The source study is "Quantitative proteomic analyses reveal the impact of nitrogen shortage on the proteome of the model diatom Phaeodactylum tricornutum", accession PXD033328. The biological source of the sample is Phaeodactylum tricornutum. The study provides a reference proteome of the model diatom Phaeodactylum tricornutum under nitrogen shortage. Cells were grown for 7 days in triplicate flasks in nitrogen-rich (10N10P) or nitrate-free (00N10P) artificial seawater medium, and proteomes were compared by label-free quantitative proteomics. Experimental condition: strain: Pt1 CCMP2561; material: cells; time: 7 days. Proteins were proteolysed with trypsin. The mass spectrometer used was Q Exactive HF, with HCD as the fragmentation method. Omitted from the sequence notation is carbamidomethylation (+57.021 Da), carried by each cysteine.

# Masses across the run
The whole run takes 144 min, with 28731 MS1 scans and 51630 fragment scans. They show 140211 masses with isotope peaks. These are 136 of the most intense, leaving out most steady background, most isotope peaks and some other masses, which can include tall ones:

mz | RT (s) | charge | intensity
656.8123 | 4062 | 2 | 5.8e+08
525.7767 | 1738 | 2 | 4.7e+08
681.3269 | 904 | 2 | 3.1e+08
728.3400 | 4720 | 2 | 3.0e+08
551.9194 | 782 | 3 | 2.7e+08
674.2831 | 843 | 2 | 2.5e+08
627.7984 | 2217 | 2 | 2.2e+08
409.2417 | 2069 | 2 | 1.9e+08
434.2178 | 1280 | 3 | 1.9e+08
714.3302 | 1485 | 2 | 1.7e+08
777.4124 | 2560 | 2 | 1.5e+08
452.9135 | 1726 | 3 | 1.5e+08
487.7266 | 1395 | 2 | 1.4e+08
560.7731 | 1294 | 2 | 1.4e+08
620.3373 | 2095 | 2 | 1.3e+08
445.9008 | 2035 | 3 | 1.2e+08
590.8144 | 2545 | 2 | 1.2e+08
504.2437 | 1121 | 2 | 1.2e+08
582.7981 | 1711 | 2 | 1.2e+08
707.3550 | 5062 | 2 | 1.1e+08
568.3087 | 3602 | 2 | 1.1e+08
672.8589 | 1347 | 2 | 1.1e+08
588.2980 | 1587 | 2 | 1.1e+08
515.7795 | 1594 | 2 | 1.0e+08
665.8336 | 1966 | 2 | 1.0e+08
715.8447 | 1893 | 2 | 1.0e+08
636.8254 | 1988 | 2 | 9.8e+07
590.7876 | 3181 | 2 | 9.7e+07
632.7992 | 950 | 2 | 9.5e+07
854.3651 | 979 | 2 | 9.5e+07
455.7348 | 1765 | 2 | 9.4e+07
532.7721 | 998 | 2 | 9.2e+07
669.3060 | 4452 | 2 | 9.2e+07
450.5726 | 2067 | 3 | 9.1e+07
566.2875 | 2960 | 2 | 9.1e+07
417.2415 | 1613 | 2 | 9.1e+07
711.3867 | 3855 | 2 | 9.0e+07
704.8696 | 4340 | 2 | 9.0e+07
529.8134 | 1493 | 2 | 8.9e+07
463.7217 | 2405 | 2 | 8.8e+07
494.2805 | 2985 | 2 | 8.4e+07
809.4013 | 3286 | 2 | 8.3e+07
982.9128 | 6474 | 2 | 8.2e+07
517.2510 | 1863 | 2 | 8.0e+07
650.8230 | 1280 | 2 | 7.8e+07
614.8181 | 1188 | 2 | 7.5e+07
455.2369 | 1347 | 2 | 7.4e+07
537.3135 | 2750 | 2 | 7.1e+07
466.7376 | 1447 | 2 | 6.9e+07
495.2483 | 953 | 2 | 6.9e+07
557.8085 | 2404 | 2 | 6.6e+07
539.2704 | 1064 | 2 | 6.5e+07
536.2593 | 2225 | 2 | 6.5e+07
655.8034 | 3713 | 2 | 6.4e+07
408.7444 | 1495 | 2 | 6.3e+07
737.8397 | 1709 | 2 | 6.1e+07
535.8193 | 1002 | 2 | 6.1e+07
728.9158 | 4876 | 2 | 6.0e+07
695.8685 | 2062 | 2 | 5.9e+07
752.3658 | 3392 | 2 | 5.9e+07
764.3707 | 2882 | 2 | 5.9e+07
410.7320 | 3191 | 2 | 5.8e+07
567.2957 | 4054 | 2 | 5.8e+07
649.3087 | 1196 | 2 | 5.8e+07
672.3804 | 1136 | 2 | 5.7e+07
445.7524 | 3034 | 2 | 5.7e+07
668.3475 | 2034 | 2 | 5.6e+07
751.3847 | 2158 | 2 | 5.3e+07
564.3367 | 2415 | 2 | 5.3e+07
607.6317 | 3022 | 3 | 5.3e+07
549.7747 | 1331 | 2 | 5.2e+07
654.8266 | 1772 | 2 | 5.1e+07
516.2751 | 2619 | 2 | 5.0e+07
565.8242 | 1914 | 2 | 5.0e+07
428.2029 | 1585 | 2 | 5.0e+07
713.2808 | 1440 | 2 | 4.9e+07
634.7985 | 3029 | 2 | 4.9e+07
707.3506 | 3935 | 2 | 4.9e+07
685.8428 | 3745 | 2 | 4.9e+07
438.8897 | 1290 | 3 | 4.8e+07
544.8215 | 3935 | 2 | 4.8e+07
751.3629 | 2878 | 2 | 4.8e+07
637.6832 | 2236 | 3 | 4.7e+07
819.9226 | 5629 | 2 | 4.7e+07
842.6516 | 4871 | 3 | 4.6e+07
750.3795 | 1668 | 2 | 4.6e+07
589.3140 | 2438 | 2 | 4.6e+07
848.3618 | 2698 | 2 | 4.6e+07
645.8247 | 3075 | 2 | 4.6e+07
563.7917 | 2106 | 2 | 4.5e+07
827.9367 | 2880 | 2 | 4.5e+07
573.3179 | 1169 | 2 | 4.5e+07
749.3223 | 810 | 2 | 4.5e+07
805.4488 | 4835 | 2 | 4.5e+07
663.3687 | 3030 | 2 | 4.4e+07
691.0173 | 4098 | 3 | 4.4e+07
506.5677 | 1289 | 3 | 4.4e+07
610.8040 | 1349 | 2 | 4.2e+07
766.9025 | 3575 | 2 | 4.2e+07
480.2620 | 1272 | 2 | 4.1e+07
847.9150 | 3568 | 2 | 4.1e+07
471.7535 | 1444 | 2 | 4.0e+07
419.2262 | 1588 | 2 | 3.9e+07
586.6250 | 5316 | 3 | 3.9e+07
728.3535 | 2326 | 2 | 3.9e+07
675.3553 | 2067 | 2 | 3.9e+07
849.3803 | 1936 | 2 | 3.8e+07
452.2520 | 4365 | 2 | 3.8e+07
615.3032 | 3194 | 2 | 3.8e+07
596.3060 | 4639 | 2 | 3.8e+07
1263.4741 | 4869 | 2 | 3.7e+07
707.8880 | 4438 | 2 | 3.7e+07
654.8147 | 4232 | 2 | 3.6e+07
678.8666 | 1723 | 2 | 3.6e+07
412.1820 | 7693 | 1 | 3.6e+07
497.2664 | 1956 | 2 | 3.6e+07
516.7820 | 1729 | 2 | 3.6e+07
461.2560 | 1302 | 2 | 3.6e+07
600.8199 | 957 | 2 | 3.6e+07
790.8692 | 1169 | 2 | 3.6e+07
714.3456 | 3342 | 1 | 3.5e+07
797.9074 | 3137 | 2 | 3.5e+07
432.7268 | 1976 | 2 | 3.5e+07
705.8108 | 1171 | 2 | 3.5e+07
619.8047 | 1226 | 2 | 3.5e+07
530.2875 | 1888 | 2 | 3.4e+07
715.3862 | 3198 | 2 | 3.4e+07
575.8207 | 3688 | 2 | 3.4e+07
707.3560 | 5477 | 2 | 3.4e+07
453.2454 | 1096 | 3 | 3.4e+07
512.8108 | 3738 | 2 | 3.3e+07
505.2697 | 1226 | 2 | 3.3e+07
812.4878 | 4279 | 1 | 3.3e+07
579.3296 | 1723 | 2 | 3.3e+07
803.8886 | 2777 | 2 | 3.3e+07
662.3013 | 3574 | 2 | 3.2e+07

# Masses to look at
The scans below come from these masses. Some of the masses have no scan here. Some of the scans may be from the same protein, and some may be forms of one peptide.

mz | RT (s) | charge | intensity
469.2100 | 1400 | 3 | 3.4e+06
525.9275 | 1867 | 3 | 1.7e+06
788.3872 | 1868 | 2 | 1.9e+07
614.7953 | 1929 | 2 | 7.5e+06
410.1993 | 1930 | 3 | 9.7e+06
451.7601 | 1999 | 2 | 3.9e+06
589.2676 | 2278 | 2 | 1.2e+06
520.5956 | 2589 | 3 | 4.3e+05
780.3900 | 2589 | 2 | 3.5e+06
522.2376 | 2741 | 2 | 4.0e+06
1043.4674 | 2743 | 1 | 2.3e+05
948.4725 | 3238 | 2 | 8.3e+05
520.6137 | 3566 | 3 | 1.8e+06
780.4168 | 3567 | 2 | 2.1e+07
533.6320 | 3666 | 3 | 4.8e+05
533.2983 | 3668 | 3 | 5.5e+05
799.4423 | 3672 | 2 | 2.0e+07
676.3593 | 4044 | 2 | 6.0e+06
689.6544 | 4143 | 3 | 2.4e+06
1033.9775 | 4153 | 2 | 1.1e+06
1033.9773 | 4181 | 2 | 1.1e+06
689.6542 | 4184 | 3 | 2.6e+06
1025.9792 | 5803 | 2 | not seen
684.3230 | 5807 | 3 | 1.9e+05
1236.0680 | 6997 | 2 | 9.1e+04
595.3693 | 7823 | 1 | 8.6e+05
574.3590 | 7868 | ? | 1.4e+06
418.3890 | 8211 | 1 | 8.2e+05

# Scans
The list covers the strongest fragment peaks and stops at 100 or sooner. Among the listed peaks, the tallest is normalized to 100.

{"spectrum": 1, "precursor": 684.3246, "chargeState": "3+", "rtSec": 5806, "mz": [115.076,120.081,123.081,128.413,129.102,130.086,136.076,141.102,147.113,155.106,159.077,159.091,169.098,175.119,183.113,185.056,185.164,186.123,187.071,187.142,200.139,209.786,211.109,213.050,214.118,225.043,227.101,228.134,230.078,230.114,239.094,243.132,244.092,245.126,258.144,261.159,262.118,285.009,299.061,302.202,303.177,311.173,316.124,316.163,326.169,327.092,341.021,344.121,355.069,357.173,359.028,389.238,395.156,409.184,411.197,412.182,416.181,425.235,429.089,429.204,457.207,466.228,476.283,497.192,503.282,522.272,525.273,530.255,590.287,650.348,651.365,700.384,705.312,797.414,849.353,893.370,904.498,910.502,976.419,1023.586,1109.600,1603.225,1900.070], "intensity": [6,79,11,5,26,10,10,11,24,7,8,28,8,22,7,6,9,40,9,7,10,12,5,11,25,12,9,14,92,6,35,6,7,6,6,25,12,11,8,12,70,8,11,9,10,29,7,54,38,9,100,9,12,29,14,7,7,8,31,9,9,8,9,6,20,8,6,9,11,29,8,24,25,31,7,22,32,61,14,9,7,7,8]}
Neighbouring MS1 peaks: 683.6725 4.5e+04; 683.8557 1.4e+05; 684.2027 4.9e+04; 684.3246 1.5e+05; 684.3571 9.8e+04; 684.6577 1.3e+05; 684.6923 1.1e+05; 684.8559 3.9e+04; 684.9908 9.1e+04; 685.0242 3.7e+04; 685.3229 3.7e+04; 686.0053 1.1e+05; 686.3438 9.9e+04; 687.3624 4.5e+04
Possible identities:
1. NVNTILADAVM(ox)GMDTADQR, good, 90%
Ion assignments:
175.12  y1
186.12  a2
214.12  b2
245.13  y4^2+
303.18  y2
411.20  b4-18
412.18  b4-17
429.20  b4
525.27  b5-17
590.29  y5
705.31  y6
893.37  y8
976.42  y9-64
Probable second peptide in the scan: DNNILFFNLEK (2+, m/z 683.86): y1 147.11, b2 230.08, b3 344.12, y3 389.24, y4 503.28, y5 650.35, y6 797.41, y7 910.50, y8 1023.59

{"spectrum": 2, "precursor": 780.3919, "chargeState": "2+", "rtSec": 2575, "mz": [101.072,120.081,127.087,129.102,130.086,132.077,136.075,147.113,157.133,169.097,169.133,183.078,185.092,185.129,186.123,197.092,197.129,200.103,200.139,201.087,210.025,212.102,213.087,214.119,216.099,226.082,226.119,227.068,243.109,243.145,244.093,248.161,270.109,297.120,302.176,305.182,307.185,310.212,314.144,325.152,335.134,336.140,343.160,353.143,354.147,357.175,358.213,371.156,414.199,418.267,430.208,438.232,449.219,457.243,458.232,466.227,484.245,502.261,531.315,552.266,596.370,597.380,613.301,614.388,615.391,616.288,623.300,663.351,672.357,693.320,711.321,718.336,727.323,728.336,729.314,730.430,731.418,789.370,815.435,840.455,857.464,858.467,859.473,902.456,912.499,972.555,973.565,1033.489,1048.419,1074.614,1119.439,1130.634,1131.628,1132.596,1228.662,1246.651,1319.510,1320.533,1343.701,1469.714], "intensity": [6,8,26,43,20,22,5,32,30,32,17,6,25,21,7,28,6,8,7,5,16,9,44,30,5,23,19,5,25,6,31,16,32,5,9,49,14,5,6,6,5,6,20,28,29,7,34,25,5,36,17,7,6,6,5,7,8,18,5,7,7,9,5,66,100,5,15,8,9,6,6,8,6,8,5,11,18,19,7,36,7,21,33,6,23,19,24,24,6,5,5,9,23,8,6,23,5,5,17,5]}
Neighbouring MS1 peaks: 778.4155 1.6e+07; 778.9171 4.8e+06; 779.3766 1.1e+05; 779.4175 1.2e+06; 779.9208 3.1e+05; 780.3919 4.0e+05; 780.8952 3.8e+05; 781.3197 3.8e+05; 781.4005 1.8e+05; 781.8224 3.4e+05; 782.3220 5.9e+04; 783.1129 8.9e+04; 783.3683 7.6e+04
Possible identities:
1. AIDQVMLATDGSPNK, good, 90%
Ion assignments:
101.07  immonium Q
129.10  y1-18
130.09  y1-17
147.11  y1
157.13  a2
185.13  b2
243.15  y2-18
358.21  y3
484.25  y5-18
502.26  y5
718.34  y7
789.37  y8
902.46  y9
1033.49  y10

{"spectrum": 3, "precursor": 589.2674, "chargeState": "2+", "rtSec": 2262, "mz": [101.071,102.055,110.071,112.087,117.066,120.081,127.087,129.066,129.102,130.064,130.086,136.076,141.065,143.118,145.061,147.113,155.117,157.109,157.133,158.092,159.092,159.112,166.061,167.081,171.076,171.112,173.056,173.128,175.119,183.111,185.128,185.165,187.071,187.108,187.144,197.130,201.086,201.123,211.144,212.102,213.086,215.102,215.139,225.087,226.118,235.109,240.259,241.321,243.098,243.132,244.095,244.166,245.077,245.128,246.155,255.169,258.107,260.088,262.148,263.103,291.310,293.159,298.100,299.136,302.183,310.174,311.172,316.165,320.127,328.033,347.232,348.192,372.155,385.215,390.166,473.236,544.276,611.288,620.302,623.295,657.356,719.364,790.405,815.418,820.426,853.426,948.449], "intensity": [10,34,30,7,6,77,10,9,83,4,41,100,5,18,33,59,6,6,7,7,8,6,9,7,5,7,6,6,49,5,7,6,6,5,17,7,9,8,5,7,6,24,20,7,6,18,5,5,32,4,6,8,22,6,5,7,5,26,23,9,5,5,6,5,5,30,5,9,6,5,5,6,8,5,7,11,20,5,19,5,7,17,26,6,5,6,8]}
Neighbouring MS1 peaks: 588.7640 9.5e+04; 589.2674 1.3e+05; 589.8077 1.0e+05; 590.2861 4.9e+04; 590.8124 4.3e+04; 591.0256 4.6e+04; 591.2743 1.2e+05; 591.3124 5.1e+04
Possible identities:
1. SGDEMIAYYK via the M+1 peak, firm, 99%
Ion assignments:
102.06  immonium E
117.07  a2
129.10  y1-18
130.09  y1-17
136.08  immonium Y
145.06  b2
147.11  y1
260.09  b3
310.17  y2
348.19  internal IAY
473.24  y3
544.28  y4
657.36  y5

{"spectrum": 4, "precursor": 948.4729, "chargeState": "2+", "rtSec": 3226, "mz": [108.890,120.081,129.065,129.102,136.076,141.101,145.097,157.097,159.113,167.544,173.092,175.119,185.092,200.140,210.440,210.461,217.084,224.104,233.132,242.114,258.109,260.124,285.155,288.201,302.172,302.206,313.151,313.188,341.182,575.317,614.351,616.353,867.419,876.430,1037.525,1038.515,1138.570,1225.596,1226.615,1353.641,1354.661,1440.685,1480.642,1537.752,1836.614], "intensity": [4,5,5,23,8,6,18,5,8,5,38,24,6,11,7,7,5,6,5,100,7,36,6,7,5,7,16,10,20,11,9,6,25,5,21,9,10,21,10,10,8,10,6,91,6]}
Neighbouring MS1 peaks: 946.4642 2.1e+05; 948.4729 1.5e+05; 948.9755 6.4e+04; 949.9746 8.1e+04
Possible identities:
1. TASVPSGASTGIYEASELR, firm, 99%
Ion assignments:
129.07  internal GA
136.08  immonium Y
145.10  a2
157.10  internal PS-28
173.09  b2
175.12  y1
185.09  internal PS
217.08  internal SE
242.11  b3-18
260.12  b3
288.20  y2
313.15  internal PSGA
341.18  b4-18
575.32  y5
867.42  y7
1037.53  y9
1138.57  y10
1225.60  y11
1353.64  y13
1440.69  y14
1537.75  y15

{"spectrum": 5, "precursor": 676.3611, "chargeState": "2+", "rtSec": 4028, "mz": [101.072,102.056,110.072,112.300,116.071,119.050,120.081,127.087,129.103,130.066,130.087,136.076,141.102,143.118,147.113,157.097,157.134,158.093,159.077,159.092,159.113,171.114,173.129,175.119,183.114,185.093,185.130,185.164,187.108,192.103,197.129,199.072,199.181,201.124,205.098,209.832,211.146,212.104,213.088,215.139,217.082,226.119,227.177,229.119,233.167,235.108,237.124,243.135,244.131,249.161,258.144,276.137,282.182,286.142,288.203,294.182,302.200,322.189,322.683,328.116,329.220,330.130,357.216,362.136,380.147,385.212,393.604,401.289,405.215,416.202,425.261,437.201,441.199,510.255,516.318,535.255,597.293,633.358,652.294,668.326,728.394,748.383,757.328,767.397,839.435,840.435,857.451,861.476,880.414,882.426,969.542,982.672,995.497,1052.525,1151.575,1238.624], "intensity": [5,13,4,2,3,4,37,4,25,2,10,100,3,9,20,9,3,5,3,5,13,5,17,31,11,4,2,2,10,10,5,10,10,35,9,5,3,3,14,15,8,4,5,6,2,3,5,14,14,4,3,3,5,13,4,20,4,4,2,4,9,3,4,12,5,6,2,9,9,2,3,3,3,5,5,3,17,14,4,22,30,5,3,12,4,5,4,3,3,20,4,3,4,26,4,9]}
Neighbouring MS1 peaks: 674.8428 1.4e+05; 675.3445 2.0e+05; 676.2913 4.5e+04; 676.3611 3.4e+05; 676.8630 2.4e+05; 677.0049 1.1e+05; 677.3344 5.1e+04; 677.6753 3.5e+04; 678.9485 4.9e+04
Possible identities:
1. ISVGLDVASSEFK, firm, 99%
Ion assignments:
102.06  immonium E
120.08  immonium F
129.10  y1-18
130.09  y1-17
147.11  y1
173.13  a2
183.11  b2-18
201.12  b2
226.12  internal SVG-18
244.13  internal SVG
258.14  internal VAS
282.18  b3-18
286.14  internal GLD
294.18  y2
329.22  a4
357.22  b4
385.21  internal VGLD
405.22  y3-18
510.26  y4
597.29  y5
668.33  y6
767.40  y7
882.43  y8
995.50  y9
1052.53  y10
1151.58  y11
1238.62  y12
Probable second peptide in the scan: ESYLQPDDILR (2+, m/z 674.84): y1 175.12, b2 217.08, y2 288.20, b3 380.15, y3 401.29, y4 516.32, y6 728.39, y8 969.54

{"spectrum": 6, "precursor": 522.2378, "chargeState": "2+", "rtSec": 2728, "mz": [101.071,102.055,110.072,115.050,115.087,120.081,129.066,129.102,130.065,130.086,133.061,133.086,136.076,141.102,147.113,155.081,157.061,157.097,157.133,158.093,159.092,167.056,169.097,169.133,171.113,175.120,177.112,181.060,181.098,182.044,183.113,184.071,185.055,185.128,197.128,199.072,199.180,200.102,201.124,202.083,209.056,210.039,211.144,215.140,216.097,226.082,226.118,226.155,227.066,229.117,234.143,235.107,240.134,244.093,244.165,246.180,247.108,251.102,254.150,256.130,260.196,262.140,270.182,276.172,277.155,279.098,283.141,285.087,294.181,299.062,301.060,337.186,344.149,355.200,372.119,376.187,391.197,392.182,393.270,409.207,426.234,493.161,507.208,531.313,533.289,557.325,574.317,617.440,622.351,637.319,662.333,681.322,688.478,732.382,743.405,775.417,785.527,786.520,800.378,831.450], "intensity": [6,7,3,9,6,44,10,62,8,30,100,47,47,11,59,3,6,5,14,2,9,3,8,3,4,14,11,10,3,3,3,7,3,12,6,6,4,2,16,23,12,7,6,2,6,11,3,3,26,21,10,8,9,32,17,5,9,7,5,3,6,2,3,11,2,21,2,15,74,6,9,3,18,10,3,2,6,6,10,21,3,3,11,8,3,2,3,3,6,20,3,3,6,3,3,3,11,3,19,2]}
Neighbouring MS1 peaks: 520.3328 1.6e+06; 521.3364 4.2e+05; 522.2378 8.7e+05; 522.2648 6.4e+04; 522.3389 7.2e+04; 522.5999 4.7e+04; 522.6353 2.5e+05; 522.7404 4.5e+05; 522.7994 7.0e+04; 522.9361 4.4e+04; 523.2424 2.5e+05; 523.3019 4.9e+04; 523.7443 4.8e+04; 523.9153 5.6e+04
Possible identities:
1. DQYDLDFK, firm, 99%
Ion assignments:
101.07  immonium Q
120.08  immonium F
129.10  y1-18
130.09  y1-17
136.08  immonium Y
147.11  y1
216.10  a2
226.08  b2-18
227.07  b2-17
244.09  b2
276.17  y2-18
277.16  y2-17
294.18  y2
376.19  internal LDF
391.20  y3-18
392.18  y3-17
409.21  y3
507.21  internal YDLD
637.32  y5
800.38  y6

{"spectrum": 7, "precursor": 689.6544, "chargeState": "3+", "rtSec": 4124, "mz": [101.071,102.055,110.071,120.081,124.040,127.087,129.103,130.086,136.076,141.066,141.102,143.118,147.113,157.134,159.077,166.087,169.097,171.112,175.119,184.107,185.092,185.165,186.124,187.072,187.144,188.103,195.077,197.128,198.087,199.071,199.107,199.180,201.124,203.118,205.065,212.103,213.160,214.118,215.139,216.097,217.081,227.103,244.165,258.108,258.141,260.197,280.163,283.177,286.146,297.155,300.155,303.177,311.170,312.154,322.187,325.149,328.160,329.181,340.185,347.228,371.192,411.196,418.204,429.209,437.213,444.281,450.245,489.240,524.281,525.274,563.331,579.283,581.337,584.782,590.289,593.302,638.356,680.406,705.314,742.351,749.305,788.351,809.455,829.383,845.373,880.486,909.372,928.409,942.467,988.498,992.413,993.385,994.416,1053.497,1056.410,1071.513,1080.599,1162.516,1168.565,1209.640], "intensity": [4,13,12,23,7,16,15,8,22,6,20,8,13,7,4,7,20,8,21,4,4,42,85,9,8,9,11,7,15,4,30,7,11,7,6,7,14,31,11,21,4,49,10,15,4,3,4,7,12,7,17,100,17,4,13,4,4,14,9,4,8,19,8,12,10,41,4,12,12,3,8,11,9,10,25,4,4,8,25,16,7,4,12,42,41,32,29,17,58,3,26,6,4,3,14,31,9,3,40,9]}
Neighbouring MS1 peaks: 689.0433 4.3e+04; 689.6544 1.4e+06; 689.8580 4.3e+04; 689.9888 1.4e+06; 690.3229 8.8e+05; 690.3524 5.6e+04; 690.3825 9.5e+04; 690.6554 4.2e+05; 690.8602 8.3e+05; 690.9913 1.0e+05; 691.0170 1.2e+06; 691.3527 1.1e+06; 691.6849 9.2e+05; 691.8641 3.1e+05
Relative to scan 1, this peptide measures about 15.99 Da heavier. Shared peaks include that scan's b2, b4, y1, y2, y5 and y6. Moved by the same mass: that scan's y8 to 909.37.
Possible identities:
1. NVNTILADAVM(ox)GM(ox)DTADQR, firm, 99%
Ion assignments:
101.07  immonium Q
175.12  y1
186.12  a2
214.12  b2
258.11  internal ADA
300.16  internal LAD
303.18  y2
311.17  internal NTI-18
328.16  b3
329.18  internal NTI
371.19  internal LADA
411.20  b4-18
418.20  y3
429.21  b4
489.24  y4
524.28  b5-18
590.29  y5
638.36  b6-17
705.31  y6
788.35  y7-64
845.37  y8-64
909.37  y8
992.41  y9-64
1056.41  y9
1162.52  y11-64

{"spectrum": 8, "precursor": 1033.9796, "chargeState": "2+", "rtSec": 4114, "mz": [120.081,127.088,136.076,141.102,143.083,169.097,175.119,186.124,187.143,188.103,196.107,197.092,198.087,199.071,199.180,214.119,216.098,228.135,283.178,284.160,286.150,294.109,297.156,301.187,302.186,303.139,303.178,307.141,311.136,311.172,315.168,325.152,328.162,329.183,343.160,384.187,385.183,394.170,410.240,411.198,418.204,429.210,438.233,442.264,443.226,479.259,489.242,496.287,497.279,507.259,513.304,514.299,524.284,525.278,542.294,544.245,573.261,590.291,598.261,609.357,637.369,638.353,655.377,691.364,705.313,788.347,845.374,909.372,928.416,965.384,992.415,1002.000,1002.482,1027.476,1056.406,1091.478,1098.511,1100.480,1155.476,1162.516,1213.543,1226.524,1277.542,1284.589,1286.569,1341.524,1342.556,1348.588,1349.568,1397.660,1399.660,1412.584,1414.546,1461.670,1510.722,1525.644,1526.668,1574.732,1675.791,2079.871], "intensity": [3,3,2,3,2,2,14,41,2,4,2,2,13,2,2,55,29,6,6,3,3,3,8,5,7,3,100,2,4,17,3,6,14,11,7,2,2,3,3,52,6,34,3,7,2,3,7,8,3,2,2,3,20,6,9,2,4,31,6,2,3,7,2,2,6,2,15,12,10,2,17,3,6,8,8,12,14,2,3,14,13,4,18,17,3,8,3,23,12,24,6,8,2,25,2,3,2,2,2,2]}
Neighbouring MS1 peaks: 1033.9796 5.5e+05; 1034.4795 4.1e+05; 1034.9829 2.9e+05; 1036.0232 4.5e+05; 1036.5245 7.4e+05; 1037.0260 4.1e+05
Same neutral mass as scan 7, at another charge and at about the same time. Recurring here: that scan's y1, y2, y3, y4, y5, y6, y8 and y9.
Possible identities:
1. NVNTILADAVM(ox)GM(ox)DTADQR, firm, 99%
Ion assignments:
175.12  y1
186.12  a2
188.10  internal NT-28
196.11  b2-18
197.09  b2-17
198.09  internal NT-18
214.12  b2
216.10  internal NT
286.15  y2-17
297.16  internal VNT-18
303.18  y2
311.14  b3-17
311.17  internal NTI-18
315.17  internal VNT
328.16  b3
329.18  internal NTI
411.20  b4-18
418.20  y3
429.21  b4
442.26  internal NTIL
489.24  y4
514.30  a5
524.28  b5-18
542.29  b5
573.26  y5-17
590.29  y5
637.37  b6-18
638.35  b6-17
655.38  b6
705.31  y6
788.35  y7-64
845.37  y8-64
909.37  y8
992.42  y9-64
1056.41  y9
1091.48  y10-64
1155.48  y10
1162.52  y11-64
1226.52  y11
1277.54  y12-64
1348.59  y13-64
1412.58  y13
1461.67  y14-64
1675.79  y16-64

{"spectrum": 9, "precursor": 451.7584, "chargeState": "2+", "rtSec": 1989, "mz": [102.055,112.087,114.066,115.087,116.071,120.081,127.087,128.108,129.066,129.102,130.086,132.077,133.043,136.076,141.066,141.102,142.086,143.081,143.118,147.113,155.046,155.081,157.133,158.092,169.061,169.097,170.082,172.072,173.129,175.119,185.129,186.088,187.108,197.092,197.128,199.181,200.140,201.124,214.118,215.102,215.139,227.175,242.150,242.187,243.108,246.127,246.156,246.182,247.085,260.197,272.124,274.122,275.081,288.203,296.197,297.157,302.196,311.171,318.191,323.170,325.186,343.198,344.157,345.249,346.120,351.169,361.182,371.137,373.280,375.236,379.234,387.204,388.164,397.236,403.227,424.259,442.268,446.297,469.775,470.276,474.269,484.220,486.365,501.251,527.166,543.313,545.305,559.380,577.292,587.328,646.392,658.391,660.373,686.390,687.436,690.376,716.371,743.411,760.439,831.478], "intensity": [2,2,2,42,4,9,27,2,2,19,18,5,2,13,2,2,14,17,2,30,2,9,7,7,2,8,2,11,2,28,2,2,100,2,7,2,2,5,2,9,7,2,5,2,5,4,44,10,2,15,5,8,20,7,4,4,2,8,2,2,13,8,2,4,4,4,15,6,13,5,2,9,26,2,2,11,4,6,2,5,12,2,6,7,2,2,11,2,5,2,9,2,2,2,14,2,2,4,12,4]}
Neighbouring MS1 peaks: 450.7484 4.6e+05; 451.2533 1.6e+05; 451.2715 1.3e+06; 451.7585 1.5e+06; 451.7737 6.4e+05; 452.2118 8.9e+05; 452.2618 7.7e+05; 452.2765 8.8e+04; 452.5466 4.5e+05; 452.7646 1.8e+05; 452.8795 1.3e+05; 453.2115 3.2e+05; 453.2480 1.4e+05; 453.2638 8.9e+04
Possible identities:
1. AANCLLLK, firm, 99%
Ion assignments:
115.09  a2
129.10  y1-18
130.09  y1-17
133.04  immonium C(cam)
143.08  b2
147.11  y1
242.19  y2-18
260.20  y2
346.12  internal ANC
373.28  y3
387.20  internal CLL
388.16  internal NCL
486.37  y4
501.25  internal NCLL
646.39  y5
743.41  y6-17
760.44  y6
831.48  y7
Probable second peptide in the scan: DVGAITVVK (2+, m/z 451.27): b2 215.10, y2 246.18, b3 272.12, y3 345.25, y4 446.30, y5 559.38, y7 687.44

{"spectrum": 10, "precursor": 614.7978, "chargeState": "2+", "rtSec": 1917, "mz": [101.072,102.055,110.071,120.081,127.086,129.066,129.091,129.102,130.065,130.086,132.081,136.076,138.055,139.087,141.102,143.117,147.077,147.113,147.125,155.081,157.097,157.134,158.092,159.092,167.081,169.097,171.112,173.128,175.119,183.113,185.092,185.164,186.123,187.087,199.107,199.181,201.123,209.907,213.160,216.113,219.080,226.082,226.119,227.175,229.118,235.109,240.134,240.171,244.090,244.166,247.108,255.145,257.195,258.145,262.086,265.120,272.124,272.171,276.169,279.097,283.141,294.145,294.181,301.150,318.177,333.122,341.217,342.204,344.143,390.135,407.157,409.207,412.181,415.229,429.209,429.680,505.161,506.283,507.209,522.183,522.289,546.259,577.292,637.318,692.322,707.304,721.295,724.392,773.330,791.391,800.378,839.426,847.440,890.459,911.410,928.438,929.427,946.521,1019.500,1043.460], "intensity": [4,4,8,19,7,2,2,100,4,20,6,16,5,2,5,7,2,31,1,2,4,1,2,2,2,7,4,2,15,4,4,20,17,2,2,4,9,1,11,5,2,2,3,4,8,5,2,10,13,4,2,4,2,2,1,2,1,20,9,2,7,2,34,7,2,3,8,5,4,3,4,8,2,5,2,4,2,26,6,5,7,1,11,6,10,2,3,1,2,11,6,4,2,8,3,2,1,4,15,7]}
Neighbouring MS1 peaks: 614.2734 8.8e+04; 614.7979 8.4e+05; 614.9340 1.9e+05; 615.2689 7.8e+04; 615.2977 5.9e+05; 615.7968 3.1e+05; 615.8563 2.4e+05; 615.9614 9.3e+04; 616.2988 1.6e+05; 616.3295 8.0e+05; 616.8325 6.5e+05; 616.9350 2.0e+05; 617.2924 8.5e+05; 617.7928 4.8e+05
Against scan 6, this peptide measures about 185.12 Da heavier. The peaks in common include scan 6's y1, y2, y3, y5 and y6. Moved by the same mass: that scan's b2 to 429.21 (b4 here).
Possible identities:
1. GKDQYDLDFK, firm, 99%
Ion assignments:
101.07  immonium Q
120.08  immonium F
129.10  y1-18
130.09  y1-17
136.08  immonium Y
147.11  y1
169.10  b2-17
186.12  b2
276.17  y2-18
283.14  b3-18
294.18  y2
301.15  b3
344.14  internal DLD
407.16  internal DQY
409.21  y3
412.18  b4-17
429.21  b4
507.21  internal YDLD
522.18  internal DQYD
522.29  y4
637.32  y5
707.30  b6
800.38  y6
911.41  y7-17
928.44  y7
1043.46  y8

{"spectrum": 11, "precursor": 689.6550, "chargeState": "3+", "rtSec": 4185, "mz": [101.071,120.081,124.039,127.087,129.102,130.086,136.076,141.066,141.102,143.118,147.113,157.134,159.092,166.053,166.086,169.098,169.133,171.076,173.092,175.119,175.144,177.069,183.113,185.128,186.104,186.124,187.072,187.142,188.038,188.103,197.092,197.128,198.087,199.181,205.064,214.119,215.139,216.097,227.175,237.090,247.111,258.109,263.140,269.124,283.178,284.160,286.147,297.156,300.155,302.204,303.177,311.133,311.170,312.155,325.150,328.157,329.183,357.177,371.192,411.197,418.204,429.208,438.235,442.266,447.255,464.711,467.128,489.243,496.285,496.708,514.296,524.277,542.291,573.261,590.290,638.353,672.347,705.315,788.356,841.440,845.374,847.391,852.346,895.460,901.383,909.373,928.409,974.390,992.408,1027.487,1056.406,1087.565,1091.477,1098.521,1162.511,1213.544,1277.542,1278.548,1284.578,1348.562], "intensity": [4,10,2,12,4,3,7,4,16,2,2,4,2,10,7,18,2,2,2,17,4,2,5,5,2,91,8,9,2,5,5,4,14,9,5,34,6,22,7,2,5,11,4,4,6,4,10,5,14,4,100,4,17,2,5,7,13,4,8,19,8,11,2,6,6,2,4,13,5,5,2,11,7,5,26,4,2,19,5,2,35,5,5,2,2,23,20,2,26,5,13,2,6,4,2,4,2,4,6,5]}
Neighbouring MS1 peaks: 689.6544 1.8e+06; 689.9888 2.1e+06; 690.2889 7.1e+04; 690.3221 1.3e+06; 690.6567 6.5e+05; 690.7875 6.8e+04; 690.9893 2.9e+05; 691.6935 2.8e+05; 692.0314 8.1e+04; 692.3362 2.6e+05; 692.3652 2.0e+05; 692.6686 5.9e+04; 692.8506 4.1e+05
Same neutral mass as scan 8, at another charge. The peaks in common include that scan's y1, y2, y3, y4, y5, y6, y8 and y9.
Possible identities:
1. NVNTILADAVM(ox)GM(ox)DTADQR, firm, 99%
Ion assignments:
101.07  immonium Q
157.13  internal LA-28
173.09  internal TA
175.12  y1
177.07  internal M(ox)G-28
185.13  internal LA
186.12  a2
187.07  internal AD
187.14  internal TI-28
188.10  internal NT-28
197.09  b2-17
197.13  internal TI-18
198.09  internal NT-18
199.18  internal IL-28
205.06  internal M(ox)G
214.12  b2
215.14  internal TI
216.10  internal NT
227.18  internal IL
247.11  internal VM(ox)
258.11  internal ADA
286.15  y2-17
300.16  internal LAD
303.18  y2
311.13  b3-17
311.17  internal NTI-18
329.18  internal NTI
357.18  internal ADAV
371.19  internal LADA
411.20  b4-18
418.20  y3
429.21  b4
442.27  internal NTIL
467.13  internal M(ox)GM(ox)D
489.24  y4
514.30  a5
524.28  b5-18
542.29  b5
573.26  y5-17
590.29  y5
638.35  b6-17
705.32  y6
788.36  y7-64
841.44  b8
845.37  y8-64
852.35  y7
895.46  b9-17
909.37  y8
992.41  y9-64
1056.41  y9
1091.48  y10-64
1162.51  y11-64
1277.54  y12-64

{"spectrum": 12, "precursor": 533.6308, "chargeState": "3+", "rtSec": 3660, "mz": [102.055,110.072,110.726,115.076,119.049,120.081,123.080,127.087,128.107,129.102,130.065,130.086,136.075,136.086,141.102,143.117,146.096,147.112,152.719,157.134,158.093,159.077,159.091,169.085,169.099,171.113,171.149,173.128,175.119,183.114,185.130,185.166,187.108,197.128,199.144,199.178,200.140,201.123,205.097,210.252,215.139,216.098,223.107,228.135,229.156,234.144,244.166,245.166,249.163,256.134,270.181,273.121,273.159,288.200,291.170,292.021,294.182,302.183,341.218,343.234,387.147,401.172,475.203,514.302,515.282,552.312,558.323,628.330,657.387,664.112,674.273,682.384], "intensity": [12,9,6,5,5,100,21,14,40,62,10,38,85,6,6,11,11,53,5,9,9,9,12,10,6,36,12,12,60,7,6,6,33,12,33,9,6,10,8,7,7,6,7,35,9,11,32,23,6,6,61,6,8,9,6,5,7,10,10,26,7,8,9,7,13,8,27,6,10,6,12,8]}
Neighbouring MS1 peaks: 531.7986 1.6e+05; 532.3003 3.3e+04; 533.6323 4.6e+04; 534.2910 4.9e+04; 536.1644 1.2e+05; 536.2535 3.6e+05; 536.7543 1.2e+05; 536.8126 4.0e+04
Possible identities:
1. VQIVGDDLTVTNPVK via the M+1 peak, fair, 80%
Ion assignments:
129.10  y1-18
130.09  y1-17
147.11  y1
200.14  a2
228.14  b2
229.16  y2-17
341.22  b3
343.23  y3
558.32  y5
657.39  y6

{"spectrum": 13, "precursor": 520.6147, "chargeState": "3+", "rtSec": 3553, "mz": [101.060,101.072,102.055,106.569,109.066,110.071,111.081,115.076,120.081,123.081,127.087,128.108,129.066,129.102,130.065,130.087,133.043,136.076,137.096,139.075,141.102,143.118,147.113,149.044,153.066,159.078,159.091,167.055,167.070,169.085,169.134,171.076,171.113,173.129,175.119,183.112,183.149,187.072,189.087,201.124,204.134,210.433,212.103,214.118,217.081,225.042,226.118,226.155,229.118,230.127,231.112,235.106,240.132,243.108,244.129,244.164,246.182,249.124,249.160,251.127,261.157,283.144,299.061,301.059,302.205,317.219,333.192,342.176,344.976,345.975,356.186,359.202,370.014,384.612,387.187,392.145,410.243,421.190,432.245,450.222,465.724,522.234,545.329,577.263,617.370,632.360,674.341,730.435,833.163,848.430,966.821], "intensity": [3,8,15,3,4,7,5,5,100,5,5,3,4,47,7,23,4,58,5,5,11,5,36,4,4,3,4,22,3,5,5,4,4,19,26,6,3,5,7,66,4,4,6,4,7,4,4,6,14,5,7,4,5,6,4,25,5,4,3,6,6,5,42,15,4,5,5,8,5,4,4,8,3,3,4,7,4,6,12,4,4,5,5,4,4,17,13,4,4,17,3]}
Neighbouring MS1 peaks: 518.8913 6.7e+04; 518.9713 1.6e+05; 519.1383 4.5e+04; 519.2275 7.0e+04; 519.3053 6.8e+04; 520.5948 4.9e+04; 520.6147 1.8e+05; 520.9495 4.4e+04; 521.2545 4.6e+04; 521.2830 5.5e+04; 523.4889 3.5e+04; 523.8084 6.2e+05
Possible identities:
1. VNQIGSISESIDAVK, good, 90%
Ion assignments:
101.07  immonium Q
102.06  immonium E
129.10  y1-18
130.09  y1-17
147.11  y1
214.12  b2
246.18  y2
317.22  y3
342.18  b3
432.25  y4
545.33  y5
632.36  y6
848.43  y8

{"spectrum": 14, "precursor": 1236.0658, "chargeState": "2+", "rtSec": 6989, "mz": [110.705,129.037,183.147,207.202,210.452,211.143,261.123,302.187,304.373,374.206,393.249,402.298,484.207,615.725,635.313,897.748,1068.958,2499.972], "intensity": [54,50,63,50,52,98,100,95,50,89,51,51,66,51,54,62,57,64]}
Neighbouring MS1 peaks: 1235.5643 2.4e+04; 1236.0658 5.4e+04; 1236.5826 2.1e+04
Possible identities:
1. YPIVTIEDPFDQDDWTNWSK via the M+2 peak, tentative, 60%
Ion assignments:
261.12  b2
374.21  b3
635.31  y5

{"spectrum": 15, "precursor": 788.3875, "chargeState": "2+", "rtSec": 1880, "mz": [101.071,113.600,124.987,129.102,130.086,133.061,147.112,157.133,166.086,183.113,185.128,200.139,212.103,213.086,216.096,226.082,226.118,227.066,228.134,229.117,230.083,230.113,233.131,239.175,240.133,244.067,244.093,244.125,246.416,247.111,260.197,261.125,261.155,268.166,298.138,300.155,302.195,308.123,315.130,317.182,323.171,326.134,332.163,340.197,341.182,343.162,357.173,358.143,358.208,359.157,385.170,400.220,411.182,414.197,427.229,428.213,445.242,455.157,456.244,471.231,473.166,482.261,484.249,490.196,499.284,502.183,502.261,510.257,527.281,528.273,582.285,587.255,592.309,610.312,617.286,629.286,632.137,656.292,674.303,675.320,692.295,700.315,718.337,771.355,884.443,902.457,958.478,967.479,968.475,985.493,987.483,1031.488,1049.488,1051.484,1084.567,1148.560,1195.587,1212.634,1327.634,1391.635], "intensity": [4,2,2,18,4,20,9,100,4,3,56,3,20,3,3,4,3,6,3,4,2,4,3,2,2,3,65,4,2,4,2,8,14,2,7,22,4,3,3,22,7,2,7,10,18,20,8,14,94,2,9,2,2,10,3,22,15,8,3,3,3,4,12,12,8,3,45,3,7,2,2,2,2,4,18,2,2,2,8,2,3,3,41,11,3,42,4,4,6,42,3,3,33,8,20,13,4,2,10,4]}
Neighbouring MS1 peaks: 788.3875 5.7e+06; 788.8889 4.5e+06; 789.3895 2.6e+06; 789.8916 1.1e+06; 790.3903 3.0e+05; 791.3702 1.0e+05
Compared with scan 2, the neutral mass is about 15.99 Da heavier. Shared peaks include that scan's b2, y1, y3, y5, y7 and y9. Moved by the same mass: scan 2's y10 to 1049.49.
Possible identities:
1. AIDQVM(ox)LATDGSPNK, firm, 99%
Ion assignments:
101.07  immonium Q
129.10  y1-18
130.09  y1-17
147.11  y1
157.13  a2
185.13  b2
200.14  internal QV-28
212.10  internal PN
216.10  internal DQ-28
228.13  internal QV
229.12  internal ID
233.13  internal M(ox)L-28
244.09  internal DQ
244.13  y2-17
247.11  internal VM(ox)
261.13  internal M(ox)L
261.16  y2
300.16  b3
332.16  internal M(ox)LA
340.20  y3-18
341.18  y3-17
343.16  internal DQV
357.17  internal IDQ
358.21  y3
400.22  a4
411.18  b4-17
427.23  y4-18
428.21  b4
445.24  y4
456.24  internal IDQV
484.25  y5-18
490.20  internal DQVM(ox)
499.28  a5
502.26  y5
510.26  b5-17
527.28  b5
617.29  y6
718.34  y7
771.36  y8-18
884.44  y9-18
902.46  y9
985.49  y10-64
1031.49  y10-18
1049.49  y10
1084.57  y11-64
1148.56  y11
1391.64  y13

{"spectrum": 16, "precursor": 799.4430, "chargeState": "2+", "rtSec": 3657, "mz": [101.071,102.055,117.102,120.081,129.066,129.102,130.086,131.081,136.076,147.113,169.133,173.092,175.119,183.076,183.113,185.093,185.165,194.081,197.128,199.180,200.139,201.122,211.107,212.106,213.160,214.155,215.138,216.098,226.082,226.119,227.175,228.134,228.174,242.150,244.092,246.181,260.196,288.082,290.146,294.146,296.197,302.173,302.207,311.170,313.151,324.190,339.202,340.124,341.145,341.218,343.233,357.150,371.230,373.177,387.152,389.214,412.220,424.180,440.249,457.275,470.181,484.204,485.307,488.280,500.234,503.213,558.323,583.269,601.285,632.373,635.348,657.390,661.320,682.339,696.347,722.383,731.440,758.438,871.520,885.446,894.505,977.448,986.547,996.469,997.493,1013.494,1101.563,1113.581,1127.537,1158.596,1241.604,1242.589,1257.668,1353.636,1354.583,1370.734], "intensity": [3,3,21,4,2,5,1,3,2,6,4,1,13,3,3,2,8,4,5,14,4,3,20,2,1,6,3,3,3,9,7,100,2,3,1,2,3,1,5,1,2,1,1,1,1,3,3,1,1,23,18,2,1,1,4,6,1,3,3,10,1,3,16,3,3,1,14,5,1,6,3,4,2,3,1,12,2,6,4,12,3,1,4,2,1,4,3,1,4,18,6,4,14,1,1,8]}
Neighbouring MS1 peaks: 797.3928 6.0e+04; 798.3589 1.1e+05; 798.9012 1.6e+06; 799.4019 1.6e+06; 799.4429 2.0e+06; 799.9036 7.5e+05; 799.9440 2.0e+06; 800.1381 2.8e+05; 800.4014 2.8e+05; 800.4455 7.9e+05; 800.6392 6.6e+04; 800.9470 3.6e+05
Possible identities:
1. VQIVGDDLTVTNPVK, firm, 99%
Ion assignments:
101.07  immonium Q
129.10  y1-18
130.09  y1-17
147.11  y1
169.13  internal PV-28
183.11  internal TV-18
185.17  internal IV-28
197.13  internal PV
200.14  a2
201.12  internal TV
211.11  b2-17
213.16  internal IV
214.16  internal QI-28
215.14  internal LT
216.10  internal TN
228.13  b2
242.15  internal QI
246.18  y2
288.08  internal GDD
302.17  internal TVT
311.17  internal NPV
313.15  internal TNP
324.19  b3-17
341.22  b3
343.23  y3
387.15  internal VGDD
412.22  internal VTNP
440.25  y4-17
457.28  y4
558.32  y5
657.39  y6
758.44  y7
871.52  y8
986.55  y9
1101.56  y10
1158.60  y11
1257.67  y12
1370.73  y13
Probable second peptide in the scan: EAGTTNEYVFPQIK (2+, m/z 798.90): y2 260.20, y4 485.31, y5 632.37, y6 731.44, y7 894.51

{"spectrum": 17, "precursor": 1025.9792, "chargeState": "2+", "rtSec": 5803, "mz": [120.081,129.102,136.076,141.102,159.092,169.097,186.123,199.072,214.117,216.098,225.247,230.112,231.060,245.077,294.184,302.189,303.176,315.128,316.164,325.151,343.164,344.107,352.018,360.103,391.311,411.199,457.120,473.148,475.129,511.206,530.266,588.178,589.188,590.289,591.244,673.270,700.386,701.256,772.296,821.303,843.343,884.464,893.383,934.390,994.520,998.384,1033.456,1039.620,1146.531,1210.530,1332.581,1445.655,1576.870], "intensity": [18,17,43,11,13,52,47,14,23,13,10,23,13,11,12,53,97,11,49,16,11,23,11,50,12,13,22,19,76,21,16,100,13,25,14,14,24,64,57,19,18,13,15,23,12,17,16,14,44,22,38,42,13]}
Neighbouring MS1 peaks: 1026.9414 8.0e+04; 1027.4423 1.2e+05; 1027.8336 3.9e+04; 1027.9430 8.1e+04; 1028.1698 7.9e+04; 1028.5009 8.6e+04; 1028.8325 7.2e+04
The same neutral mass as scan 1, at another charge and at about the same time. Shared peaks include scan 1's b2, y2, y5 and y8.
Possible identities:
1. NVNTILADAVM(ox)GMDTADQR, good, 90%
Ion assignments:
186.12  a2
214.12  b2
303.18  y2
411.20  b4-18
590.29  y5
893.38  y8
994.52  b10-17
1210.53  y11
1332.58  y13-64

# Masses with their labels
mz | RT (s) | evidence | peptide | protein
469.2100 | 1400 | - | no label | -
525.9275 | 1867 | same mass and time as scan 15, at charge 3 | AIDQVM(ox)LATDGSPNK | phosphopyruvate hydratase (B7S3N7)
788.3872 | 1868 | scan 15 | AIDQVM(ox)LATDGSPNK | phosphopyruvate hydratase (B7S3N7)
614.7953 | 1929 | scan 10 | GKDQYDLDFK | phosphopyruvate hydratase (B7S3N7)
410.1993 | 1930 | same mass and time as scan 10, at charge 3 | GKDQYDLDFK | phosphopyruvate hydratase (B7S3N7)
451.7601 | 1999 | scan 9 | AANCLLLK | phosphopyruvate hydratase (B7S3N7)
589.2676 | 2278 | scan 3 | SGDEMIAYYK via the M+1 peak | phosphopyruvate hydratase (B7S3N7)
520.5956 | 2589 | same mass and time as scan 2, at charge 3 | AIDQVMLATDGSPNK | phosphopyruvate hydratase (B7S3N7)
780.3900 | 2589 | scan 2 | AIDQVMLATDGSPNK | phosphopyruvate hydratase (B7S3N7)
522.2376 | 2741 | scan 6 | DQYDLDFK | phosphopyruvate hydratase (B7S3N7)
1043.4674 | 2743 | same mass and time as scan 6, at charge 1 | DQYDLDFK | phosphopyruvate hydratase (B7S3N7)
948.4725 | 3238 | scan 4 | TASVPSGASTGIYEASELR | phosphopyruvate hydratase (B7S3N7)
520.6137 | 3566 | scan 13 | VNQIGSISESIDAVK | phosphopyruvate hydratase (B7S3N7)
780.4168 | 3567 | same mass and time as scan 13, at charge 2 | VNQIGSISESIDAVK | phosphopyruvate hydratase (B7S3N7)
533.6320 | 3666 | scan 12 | VQIVGDDLTVTNPVK via the M+1 peak (uncertain) | phosphopyruvate hydratase (B7S3N7), if the peptide is right
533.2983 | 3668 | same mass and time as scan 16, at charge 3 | VQIVGDDLTVTNPVK | phosphopyruvate hydratase (B7S3N7)
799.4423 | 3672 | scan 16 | VQIVGDDLTVTNPVK | phosphopyruvate hydratase (B7S3N7)
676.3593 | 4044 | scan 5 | ISVGLDVASSEFK | phosphopyruvate hydratase (B7S3N7)
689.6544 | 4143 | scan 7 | NVNTILADAVM(ox)GM(ox)DTADQR | phosphopyruvate hydratase (B7S3N7)
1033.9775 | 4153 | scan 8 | NVNTILADAVM(ox)GM(ox)DTADQR | phosphopyruvate hydratase (B7S3N7)
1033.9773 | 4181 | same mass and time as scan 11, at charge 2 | NVNTILADAVM(ox)GM(ox)DTADQR | phosphopyruvate hydratase (B7S3N7)
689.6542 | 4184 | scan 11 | NVNTILADAVM(ox)GM(ox)DTADQR | phosphopyruvate hydratase (B7S3N7)
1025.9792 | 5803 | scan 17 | NVNTILADAVM(ox)GMDTADQR | phosphopyruvate hydratase (B7S3N7)
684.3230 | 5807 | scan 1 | NVNTILADAVM(ox)GMDTADQR | phosphopyruvate hydratase (B7S3N7)
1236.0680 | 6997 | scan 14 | YPIVTIEDPFDQDDWTNWSK via the M+2 peak (uncertain) | phosphopyruvate hydratase (B7S3N7), if the peptide is right
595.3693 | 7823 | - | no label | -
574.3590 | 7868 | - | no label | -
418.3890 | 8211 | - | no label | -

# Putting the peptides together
- Scans 1, 2, 3, 4, 5, 6, 7, 8, 9, 10, 11, 13, 15, 16 and 17: 10 peptides of phosphopyruvate hydratase (PHATRDRAFT_bd1572, B7S3N7). These scans cover residues 57-75, 92-125, 262-274, 277-286, 299-308, 342-356 and 365-387 of its 464 residues. Scans 12 and 14 may belong here too.